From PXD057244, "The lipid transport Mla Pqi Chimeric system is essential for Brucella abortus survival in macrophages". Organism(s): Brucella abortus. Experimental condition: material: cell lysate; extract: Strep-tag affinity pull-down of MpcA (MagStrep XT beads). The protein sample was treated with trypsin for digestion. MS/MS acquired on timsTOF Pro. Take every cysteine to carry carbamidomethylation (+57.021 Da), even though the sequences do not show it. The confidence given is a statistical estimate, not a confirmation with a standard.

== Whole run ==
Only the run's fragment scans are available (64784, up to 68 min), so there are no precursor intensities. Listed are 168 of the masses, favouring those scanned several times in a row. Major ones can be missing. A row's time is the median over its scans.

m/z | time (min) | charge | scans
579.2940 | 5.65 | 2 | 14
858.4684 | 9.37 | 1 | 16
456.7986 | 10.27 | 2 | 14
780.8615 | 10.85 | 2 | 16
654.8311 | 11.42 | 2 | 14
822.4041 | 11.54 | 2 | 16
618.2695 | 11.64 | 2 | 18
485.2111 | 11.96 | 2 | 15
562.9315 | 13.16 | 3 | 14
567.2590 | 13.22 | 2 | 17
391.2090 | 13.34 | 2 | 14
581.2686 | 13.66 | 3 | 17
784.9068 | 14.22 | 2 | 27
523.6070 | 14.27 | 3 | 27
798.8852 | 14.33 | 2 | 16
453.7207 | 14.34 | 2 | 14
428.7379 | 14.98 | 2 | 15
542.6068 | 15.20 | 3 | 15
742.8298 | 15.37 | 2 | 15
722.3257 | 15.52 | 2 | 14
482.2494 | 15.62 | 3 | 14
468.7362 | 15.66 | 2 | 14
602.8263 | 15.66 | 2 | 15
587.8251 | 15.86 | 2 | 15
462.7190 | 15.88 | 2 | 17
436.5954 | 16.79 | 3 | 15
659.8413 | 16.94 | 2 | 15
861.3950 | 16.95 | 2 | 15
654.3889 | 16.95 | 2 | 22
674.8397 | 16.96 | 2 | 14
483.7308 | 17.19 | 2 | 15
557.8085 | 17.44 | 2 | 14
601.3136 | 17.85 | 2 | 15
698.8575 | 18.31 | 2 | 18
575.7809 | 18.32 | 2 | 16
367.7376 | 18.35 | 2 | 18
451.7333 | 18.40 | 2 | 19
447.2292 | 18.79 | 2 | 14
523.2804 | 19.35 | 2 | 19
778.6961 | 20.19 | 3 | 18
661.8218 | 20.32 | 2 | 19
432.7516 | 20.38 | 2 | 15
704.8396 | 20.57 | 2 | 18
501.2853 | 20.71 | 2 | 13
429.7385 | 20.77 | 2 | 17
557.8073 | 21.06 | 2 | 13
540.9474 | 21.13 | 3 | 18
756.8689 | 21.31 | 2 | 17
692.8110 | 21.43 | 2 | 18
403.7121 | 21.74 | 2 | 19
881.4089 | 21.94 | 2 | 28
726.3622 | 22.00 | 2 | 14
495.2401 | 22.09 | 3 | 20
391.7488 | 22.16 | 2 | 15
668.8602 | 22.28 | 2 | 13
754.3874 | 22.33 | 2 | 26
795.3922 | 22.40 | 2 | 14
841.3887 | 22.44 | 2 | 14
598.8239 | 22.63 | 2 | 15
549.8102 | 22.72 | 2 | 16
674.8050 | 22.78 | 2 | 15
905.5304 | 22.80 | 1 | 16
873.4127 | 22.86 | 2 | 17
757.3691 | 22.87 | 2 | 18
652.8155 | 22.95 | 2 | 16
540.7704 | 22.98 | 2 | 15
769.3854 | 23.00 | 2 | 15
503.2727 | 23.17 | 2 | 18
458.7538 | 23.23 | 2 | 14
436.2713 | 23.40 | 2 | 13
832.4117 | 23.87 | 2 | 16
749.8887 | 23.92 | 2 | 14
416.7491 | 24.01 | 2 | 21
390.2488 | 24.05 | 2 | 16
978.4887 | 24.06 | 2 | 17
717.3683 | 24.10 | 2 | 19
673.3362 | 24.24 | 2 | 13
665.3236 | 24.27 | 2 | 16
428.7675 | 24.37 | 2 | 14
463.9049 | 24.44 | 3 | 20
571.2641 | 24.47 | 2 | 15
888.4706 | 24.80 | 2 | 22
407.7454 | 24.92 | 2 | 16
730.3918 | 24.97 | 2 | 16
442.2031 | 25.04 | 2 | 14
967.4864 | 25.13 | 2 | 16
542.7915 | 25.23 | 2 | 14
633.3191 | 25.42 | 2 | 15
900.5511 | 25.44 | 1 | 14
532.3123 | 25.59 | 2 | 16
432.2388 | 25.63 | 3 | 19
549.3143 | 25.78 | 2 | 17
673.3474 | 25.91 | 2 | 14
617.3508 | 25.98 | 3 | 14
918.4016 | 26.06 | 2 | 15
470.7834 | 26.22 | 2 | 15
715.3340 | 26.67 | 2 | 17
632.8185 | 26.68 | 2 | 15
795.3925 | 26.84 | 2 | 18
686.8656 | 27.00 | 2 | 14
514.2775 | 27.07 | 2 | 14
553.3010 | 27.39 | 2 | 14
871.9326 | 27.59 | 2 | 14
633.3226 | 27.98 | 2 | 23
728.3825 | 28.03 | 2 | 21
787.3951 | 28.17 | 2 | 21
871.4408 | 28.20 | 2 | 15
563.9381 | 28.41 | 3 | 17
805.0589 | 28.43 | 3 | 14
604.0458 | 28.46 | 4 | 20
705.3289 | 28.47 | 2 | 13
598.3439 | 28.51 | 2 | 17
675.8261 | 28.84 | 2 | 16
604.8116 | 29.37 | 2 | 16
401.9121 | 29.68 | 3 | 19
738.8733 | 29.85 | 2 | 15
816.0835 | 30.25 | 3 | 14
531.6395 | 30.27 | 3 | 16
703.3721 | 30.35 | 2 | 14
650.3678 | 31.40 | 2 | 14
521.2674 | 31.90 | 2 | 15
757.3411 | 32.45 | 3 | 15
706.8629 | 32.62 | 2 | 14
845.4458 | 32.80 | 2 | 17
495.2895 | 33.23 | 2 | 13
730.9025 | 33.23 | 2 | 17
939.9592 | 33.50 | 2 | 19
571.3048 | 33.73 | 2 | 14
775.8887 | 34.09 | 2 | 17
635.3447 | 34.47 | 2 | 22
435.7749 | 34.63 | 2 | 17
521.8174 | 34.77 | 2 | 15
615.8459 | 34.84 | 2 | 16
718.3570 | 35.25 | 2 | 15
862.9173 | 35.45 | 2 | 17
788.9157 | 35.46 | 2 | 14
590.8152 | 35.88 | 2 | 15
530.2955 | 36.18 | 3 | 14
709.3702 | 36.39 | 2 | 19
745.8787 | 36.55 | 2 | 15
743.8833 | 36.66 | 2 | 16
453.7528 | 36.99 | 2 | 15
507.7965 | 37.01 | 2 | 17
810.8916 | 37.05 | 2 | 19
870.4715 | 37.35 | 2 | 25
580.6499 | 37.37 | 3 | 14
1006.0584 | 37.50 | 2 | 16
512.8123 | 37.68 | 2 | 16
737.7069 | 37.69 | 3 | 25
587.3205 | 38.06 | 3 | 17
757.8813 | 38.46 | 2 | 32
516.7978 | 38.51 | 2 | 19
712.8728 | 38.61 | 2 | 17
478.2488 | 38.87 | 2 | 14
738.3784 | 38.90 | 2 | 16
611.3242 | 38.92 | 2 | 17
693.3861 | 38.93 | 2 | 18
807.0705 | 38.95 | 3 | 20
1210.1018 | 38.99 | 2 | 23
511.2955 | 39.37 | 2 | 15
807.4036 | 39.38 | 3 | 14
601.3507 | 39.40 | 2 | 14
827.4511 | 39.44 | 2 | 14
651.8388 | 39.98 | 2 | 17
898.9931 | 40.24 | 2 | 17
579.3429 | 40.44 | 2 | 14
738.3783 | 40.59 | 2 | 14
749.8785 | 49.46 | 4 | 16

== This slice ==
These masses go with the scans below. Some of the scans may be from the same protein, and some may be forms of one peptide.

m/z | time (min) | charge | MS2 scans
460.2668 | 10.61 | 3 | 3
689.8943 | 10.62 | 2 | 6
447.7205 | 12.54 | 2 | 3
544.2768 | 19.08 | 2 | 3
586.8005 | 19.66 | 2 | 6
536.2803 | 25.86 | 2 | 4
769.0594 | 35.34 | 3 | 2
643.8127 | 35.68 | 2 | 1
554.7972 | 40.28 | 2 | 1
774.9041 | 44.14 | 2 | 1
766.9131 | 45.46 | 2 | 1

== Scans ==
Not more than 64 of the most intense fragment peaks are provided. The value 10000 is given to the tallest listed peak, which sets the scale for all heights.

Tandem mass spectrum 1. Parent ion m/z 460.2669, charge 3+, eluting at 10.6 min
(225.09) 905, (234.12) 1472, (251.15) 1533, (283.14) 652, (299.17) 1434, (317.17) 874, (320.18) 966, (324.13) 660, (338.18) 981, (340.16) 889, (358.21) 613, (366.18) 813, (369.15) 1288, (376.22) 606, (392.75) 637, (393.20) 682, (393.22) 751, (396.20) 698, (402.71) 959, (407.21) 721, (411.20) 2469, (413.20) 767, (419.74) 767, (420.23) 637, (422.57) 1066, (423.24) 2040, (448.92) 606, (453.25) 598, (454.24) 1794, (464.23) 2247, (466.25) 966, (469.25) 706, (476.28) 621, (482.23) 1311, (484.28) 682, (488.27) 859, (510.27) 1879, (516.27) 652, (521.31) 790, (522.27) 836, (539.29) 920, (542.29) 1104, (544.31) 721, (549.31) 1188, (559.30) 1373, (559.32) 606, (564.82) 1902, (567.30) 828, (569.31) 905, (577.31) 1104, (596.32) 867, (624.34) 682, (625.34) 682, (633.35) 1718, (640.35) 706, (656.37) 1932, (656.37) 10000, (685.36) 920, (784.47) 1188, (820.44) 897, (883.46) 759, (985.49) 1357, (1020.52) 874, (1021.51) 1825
Peaks accounted for: 559.32 -> y_5+, 656.37 -> y_6+, 784.47 -> y_7+, 521.31 -> y_10++, 564.82 -> y_11++, 633.35 -> y_12++, 422.57 -> y_12+++, 251.15 -> b_2+, 338.18 -> b_3+, 482.23 -> b_5+, 567.30 -> b_11++, 542.29 -> y_5-NH3+, 484.28 -> y_9-NH3++, 624.34 -> y_12-H2O++, 320.18 -> b_3-H2O+, 464.23 -> b_5-H2O+, 577.31 -> b_6-H2O+, 454.24 -> a_5+, 299.17 -> int QAV, 369.15 -> int HSGS, 411.20 -> int PNQA, 510.27 -> int PNQAV
First choice: IHSGSIKPNQAVK
Estimated confidence: 0.99

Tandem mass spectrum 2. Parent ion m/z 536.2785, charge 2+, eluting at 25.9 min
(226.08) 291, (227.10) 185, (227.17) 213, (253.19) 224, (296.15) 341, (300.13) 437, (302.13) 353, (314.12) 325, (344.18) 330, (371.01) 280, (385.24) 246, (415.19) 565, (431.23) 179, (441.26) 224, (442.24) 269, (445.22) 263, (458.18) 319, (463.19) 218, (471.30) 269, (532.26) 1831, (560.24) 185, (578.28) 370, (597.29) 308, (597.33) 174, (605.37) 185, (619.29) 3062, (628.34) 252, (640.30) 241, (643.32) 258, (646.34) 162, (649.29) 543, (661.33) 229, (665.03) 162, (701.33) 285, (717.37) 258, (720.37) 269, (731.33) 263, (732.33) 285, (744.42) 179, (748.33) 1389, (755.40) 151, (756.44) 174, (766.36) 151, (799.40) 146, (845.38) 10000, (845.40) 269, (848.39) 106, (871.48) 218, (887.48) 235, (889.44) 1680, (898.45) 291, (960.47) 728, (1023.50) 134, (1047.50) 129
Peaks accounted for: 532.26 -> y_4+, 619.29 -> y_5+, 748.33 -> y_6+, 845.38 -> y_7+, 227.17 -> b_2+, 227.10 -> int PE
First choice: LLPESPMER
Estimated confidence: 0.99

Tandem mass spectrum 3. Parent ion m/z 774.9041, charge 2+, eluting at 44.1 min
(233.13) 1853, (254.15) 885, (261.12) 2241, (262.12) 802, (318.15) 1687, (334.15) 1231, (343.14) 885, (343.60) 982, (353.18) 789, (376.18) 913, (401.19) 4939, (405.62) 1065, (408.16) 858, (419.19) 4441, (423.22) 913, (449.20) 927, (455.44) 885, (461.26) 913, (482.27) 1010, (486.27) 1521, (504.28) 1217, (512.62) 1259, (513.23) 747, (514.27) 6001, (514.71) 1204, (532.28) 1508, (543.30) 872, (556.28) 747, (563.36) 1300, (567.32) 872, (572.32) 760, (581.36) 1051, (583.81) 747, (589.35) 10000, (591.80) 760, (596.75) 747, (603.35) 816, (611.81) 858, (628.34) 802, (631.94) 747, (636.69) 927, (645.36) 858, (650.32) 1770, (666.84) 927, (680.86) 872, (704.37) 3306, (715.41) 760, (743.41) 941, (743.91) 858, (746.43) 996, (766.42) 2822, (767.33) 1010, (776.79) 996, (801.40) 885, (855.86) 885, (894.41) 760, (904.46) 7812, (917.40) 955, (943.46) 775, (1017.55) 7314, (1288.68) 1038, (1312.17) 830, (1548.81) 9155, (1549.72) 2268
Peaks accounted for: 589.35 -> y_5+, 704.37 -> y_6+, 904.46 -> y_8+, 1017.55 -> y_9+, 1288.68 -> y_12+, 261.12 -> b_2+, 318.15 -> b_3+, 419.19 -> b_4+, 532.28 -> b_5+, 645.36 -> b_6+, 572.32 -> y_5-NH3+, 254.15 -> b_3-CH4SO+, 401.19 -> b_4-H2O+, 514.27 -> b_5-H2O+, 581.36 -> b_6-CH4SO+, 233.13 -> a_2+, 504.28 -> a_5+, 1548.81 -> precursor+
First choice: M[+15.9949]IGTILEADPFLGR
Estimated confidence: 0.90

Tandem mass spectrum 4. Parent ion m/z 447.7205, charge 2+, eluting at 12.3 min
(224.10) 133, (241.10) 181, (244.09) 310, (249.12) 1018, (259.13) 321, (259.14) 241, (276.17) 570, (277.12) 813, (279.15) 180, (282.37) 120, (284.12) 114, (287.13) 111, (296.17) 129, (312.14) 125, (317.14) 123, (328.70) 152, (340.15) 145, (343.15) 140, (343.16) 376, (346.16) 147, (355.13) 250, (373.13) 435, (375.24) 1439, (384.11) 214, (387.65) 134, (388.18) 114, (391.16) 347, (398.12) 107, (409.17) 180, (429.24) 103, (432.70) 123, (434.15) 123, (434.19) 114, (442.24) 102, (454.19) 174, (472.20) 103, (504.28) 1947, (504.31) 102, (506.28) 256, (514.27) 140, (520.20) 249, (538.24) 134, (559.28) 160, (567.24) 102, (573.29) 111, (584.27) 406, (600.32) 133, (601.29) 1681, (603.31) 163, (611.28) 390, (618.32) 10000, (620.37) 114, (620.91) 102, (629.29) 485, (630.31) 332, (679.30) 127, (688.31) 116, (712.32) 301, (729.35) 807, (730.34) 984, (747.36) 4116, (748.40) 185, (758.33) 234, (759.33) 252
Peaks accounted for: 276.17 -> y_2+, 375.24 -> y_3+, 504.28 -> y_4+, 618.32 -> y_5+, 747.36 -> y_6+, 277.12 -> b_2+, 391.16 -> b_3+, 520.20 -> b_4+, 259.14 -> y_2-NH3+, 600.32 -> y_5-H2O+, 601.29 -> y_5-NH3+, 729.35 -> y_6-H2O+, 730.34 -> y_6-NH3+, 249.12 -> a_2+, 343.16 -> int NEV, 472.20 -> int ENEV
First choice: FENEVTR
Estimated confidence: 0.99

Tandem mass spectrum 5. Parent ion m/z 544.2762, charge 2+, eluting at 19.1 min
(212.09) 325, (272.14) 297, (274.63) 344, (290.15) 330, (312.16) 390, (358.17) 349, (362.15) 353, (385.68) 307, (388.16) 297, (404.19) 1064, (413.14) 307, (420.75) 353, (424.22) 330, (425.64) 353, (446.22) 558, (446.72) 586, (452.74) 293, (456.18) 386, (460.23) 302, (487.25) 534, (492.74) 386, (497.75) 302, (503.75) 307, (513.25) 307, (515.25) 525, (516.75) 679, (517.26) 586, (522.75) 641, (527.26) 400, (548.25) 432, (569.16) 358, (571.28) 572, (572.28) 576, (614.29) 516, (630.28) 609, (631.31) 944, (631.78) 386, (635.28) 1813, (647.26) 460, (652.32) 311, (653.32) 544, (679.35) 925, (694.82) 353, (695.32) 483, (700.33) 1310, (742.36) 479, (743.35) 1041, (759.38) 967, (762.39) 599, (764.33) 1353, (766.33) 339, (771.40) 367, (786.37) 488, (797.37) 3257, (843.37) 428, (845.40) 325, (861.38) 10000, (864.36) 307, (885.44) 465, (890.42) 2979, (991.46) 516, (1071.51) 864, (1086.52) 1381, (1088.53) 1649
Compared with scan 2, the neutral mass is about 16.00 Da heavier. Moved by the same mass: scan 2's y_4+ to 548.25, y_5+ to 635.28, y_6+ to 764.33, y_7+ to 861.38.
Peaks accounted for: 548.25 -> y_4+, 274.63 -> y_4++, 635.28 -> y_5+, 764.33 -> y_6+, 861.38 -> y_7+, 571.28 -> y_5-CH4SO+, 700.33 -> y_6-CH4SO+, 797.37 -> y_7-CH4SO+, 843.37 -> y_7-H2O+
First choice: LLPESPM[+15.9949]ER
Estimated confidence: 0.99

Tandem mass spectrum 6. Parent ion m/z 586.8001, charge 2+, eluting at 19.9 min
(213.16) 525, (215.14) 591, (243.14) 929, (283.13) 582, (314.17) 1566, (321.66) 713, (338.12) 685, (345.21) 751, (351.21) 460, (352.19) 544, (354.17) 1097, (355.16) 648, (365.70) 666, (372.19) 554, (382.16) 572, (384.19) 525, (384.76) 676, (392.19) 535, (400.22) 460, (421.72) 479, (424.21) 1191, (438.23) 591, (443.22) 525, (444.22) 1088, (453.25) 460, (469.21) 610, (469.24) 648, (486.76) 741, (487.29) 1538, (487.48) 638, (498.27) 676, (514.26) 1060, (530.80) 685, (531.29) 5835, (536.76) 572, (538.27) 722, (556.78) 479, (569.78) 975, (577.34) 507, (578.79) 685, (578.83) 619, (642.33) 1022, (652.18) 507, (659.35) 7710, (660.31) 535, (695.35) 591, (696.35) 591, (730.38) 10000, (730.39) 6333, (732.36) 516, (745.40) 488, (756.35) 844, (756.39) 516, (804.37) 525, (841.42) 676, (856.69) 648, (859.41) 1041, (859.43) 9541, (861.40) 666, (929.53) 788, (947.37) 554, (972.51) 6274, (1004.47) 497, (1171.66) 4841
Peaks accounted for: none
First choice: unassigned
A peptide near this m/z would explain some peaks: AQLEAQNLER (2+, m/z 586.30): 531.29 -> y_4+, 659.35 -> y_5+, 730.38 -> y_6+, 859.43 -> y_7+, 972.51 -> y_8+

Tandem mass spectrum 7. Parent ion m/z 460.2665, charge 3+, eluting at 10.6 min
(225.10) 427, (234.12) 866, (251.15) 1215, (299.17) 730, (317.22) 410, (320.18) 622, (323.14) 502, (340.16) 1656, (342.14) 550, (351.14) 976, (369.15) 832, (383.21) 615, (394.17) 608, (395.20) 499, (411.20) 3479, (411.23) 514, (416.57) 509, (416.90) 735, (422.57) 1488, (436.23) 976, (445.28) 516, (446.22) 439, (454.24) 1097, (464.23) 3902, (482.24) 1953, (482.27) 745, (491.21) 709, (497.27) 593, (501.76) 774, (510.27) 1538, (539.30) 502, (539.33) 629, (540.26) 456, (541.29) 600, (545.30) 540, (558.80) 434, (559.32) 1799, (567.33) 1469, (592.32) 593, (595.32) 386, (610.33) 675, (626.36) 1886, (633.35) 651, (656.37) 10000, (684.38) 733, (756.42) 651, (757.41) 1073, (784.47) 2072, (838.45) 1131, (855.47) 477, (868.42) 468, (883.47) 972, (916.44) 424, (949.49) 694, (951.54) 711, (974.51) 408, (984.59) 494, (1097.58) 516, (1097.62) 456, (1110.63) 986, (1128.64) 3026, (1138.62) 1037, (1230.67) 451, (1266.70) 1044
Same precursor as scan 1 and at about the same time. The peaks in common include that scan's b_2+, b_5+, y_5+, y_6+, y_7+, y_12++ and y_12+++.
Peaks accounted for: 317.22 -> y_3+, 445.28 -> y_4+, 559.32 -> y_5+, 656.37 -> y_6+, 784.47 -> y_7+, 984.59 -> y_9+, 1128.64 -> y_11+, 633.35 -> y_12++, 422.57 -> y_12+++, 251.15 -> b_2+, 395.20 -> b_4+, 482.24 -> b_5+, 595.32 -> b_6+, 1110.63 -> y_11-H2O+, 320.18 -> b_3-H2O+, 464.23 -> b_5-H2O+, 558.80 -> b_11-NH3++, 454.24 -> a_5+, 225.10 -> int HS, 299.17 -> int QAV, 340.16 -> int PNQ, 369.15 -> int HSGS, 411.20 -> int PNQA, 510.27 -> int PNQAV
First choice: IHSGSIKPNQAVK
Estimated confidence: 0.99

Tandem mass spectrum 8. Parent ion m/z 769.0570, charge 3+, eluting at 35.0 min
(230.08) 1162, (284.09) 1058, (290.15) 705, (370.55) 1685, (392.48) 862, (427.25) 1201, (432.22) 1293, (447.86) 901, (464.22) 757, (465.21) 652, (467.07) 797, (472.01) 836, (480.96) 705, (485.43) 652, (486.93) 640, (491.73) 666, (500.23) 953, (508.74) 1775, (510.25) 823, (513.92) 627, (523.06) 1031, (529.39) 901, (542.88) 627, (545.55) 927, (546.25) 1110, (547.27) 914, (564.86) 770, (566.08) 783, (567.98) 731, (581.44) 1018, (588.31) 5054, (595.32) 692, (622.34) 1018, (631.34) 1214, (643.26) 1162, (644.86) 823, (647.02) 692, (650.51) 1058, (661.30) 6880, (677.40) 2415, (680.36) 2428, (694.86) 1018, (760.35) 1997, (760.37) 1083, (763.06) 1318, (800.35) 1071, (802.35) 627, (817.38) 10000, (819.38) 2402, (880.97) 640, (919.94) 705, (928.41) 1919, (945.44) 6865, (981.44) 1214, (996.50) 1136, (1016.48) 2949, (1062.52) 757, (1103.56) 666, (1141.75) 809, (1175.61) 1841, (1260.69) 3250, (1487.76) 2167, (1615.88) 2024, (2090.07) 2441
Peaks accounted for: none
First choice: none found
A peptide near this m/z would explain some peaks: VDVLLHPQSADIAQGVDNAADR (3+, m/z 768.73): 290.15 -> y_2+, 427.25 -> b_4+, 432.22 -> y_4+, 677.40 -> b_6+, 817.38 -> y_8+, 945.44 -> y_9+, 1016.48 -> y_10+, 1175.61 -> b_11+, 2090.07 -> y_20+

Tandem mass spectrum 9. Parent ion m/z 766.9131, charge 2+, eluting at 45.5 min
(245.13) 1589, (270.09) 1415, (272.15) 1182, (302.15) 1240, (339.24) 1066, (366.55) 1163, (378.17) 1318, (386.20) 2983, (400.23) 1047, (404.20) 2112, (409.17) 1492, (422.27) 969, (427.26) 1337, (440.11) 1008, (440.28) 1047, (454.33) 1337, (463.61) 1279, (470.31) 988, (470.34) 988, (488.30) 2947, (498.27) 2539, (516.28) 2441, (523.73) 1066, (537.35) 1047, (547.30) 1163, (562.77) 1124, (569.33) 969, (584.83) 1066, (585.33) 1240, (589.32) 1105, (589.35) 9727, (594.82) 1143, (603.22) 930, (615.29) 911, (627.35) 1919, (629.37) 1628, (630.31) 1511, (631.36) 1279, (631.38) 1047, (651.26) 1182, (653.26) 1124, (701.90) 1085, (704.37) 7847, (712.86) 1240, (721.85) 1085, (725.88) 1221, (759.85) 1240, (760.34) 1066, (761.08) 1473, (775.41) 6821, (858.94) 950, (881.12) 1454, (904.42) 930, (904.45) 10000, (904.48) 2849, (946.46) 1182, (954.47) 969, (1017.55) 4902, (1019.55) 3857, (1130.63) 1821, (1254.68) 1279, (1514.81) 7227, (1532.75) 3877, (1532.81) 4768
Relative to scan 3, the neutral mass is about 15.98 Da lighter. Shared peaks include that scan's y_5+, y_6+, y_8+ and y_9+. Shifted by that mass: scan 3's b_6+ to 629.37.
Peaks accounted for: 589.35 -> y_5+, 704.37 -> y_6+, 775.41 -> y_7+, 904.45 -> y_8+, 1017.55 -> y_9+, 1130.63 -> y_10+, 245.13 -> b_2+, 302.15 -> b_3+, 516.28 -> b_5+, 629.37 -> b_6+, 498.27 -> b_5-H2O+, 1532.81 -> precursor+, 427.26 -> int ILEA
First choice: MIGTILEADPFLGR
Estimated confidence: 0.99

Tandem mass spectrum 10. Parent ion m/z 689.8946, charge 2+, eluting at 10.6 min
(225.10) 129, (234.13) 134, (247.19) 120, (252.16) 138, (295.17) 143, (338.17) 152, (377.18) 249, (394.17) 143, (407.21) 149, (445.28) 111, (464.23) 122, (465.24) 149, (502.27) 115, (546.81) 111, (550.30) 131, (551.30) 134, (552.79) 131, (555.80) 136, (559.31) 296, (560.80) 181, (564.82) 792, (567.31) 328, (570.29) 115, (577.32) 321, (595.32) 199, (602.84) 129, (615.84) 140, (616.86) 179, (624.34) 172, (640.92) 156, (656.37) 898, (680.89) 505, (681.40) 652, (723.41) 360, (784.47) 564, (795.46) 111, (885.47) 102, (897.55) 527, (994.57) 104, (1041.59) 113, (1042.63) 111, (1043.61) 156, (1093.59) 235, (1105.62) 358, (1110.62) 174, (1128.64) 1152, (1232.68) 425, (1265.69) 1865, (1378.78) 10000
Same neutral mass as scan 7, at another charge and at about the same time. Shared peaks include that scan's b_6+, y_4+, y_6+, y_7+ and y_11+.
Peaks accounted for: 445.28 -> y_4+, 656.37 -> y_6+, 784.47 -> y_7+, 897.55 -> y_8+, 1128.64 -> y_11+, 564.82 -> y_11++, 1265.69 -> y_12+, 595.32 -> b_6+, 723.41 -> b_7+, 567.31 -> b_11++, 1232.68 -> b_12+, 1110.62 -> y_11-H2O+, 624.34 -> y_12-H2O++, 464.23 -> b_5-H2O+, 680.89 -> precursor-H2O++, 1378.78 -> precursor+, 681.40 -> precursor-H2O++ 13C
First choice: IHSGSIKPNQAVK
Estimated confidence: 0.99

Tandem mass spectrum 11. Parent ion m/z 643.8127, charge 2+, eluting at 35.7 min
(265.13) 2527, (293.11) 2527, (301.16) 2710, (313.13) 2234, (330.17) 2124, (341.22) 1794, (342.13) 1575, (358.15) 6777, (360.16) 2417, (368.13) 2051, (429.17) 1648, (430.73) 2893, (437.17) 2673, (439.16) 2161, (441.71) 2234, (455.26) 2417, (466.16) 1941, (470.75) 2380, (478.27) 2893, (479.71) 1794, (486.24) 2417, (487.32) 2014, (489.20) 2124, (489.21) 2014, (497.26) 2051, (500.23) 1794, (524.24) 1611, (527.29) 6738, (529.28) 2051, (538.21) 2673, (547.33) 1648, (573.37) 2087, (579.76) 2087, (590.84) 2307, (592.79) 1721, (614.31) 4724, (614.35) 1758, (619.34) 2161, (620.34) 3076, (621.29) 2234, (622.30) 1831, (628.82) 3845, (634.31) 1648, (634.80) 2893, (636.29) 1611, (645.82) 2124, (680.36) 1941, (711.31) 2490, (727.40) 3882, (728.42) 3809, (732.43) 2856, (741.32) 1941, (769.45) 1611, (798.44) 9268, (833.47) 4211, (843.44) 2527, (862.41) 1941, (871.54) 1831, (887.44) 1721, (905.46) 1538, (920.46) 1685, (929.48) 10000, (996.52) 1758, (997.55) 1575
Peaks accounted for: 527.29 -> y_5+, 614.31 -> y_6+, 727.40 -> y_7+, 798.44 -> y_8+, 929.48 -> y_9+, 358.15 -> b_3+, 489.20 -> b_4+, 634.80 -> precursor-H2O++
First choice: NGWMALSPEGPK
Estimated confidence: 0.90

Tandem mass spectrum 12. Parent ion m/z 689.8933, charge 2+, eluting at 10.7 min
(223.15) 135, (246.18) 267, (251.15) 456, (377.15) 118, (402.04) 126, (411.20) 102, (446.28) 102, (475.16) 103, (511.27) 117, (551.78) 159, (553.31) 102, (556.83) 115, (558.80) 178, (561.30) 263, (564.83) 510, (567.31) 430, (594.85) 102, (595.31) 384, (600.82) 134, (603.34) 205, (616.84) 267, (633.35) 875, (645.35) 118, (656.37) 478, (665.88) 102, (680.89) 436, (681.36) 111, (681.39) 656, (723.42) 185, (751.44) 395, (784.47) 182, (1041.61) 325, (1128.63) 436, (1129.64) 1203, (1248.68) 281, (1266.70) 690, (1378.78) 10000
Same precursor as scan 10 and at about the same time. Recurring here: that scan's b_6+, b_7+, b_11++, y_6+, y_7+, y_11+ and y_11++.
Peaks accounted for: 246.18 -> y_2+, 656.37 -> y_6+, 784.47 -> y_7+, 1041.61 -> y_10+, 1128.63 -> y_11+, 564.83 -> y_11++, 633.35 -> y_12++, 251.15 -> b_2+, 595.31 -> b_6+, 723.42 -> b_7+, 567.31 -> b_11++, 616.84 -> b_12++, 1248.68 -> y_12-NH3+, 558.80 -> b_11-NH3++, 223.15 -> a_2+, 680.89 -> precursor-H2O++, 1378.78 -> precursor+, 681.39 -> precursor-H2O++ 13C
First choice: IHSGSIKPNQAVK
Estimated confidence: 0.99

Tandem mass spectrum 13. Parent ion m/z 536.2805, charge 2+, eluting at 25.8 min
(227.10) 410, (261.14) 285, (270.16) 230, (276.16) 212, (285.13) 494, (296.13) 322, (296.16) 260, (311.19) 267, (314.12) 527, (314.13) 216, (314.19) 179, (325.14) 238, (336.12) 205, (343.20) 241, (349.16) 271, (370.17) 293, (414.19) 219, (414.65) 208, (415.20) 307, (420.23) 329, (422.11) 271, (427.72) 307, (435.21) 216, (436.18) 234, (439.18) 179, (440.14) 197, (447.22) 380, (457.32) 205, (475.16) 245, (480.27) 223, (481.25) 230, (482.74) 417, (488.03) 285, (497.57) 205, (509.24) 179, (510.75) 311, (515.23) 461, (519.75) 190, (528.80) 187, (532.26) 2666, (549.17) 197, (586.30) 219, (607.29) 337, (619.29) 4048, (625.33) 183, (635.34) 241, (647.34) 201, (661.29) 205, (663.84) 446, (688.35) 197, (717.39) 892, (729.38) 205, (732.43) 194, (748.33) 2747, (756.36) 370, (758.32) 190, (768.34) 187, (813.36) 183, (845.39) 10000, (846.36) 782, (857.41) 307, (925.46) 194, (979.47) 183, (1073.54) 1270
Same precursor as scan 2 and at about the same time. Recurring here: that scan's y_4+, y_5+, y_6+ and y_7+.
Peaks accounted for: 435.21 -> y_3+, 532.26 -> y_4+, 619.29 -> y_5+, 748.33 -> y_6+, 845.39 -> y_7+, 515.23 -> y_4-NH3+, 414.19 -> y_7-H2O++, 227.10 -> int PE, 314.13 -> int PES
First choice: LLPESPMER
Estimated confidence: 0.99

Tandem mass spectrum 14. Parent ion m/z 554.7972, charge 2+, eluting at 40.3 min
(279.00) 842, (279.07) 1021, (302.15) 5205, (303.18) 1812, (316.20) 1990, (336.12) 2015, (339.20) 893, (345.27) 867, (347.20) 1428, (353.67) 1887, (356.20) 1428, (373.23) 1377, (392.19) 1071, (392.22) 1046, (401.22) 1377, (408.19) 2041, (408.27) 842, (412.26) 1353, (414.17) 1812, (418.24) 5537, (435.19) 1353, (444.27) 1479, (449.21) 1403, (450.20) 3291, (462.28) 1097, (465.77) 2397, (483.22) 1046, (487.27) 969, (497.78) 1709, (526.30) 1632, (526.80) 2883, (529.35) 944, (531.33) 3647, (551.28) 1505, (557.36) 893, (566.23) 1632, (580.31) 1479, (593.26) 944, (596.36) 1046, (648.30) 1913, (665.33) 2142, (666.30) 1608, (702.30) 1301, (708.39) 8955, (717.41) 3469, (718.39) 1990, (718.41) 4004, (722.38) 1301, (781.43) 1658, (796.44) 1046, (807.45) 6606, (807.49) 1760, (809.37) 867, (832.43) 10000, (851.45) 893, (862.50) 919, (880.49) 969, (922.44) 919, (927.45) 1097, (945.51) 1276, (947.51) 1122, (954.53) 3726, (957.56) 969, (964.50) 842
Peaks accounted for: 347.20 -> y_3+, 418.24 -> y_4+, 531.33 -> y_5+, 717.41 -> y_6+, 832.43 -> y_7+, 945.51 -> y_8+, 392.19 -> b_3+, 401.22 -> y_4-NH3+
First choice: YIDWLAATR
Estimated confidence: 0.99

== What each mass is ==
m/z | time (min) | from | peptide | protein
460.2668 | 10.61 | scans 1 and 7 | IHSGSIKPNQAVK | bipA
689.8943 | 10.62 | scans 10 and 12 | IHSGSIKPNQAVK | bipA
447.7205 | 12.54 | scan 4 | FENEVTR | Glutathione S-transferase family protein (Q576S1)
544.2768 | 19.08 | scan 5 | LLPESPM[+15.9949]ER | Glutathione S-transferase family protein (Q576S1)
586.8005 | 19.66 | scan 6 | unassigned | -
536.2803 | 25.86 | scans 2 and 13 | LLPESPMER | Glutathione S-transferase family protein (Q576S1)
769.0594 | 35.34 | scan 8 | unassigned | -
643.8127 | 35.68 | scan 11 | NGWMALSPEGPK | bipA
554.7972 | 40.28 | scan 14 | YIDWLAATR | Glutathione S-transferase family protein (Q576S1)
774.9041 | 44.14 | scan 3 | M[+15.9949]IGTILEADPFLGR | bipA
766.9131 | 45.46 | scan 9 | MIGTILEADPFLGR | bipA

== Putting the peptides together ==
- Scans 1, 3, 7, 9, 10, 11 and 12: 3 peptides of Large ribosomal subunit assembly factor BipA (bipA, Q578Z6). These scans cover residues 167-178, 205-218 and 224-236 of its 608 residues.
- Scans 2, 4, 5, 13 and 14: 3 peptides of Glutathione S-transferase family protein (BruAb2_0984, Q576S1). These scans cover residues 84-92, 106-112 and 151-159 of its 230 residues.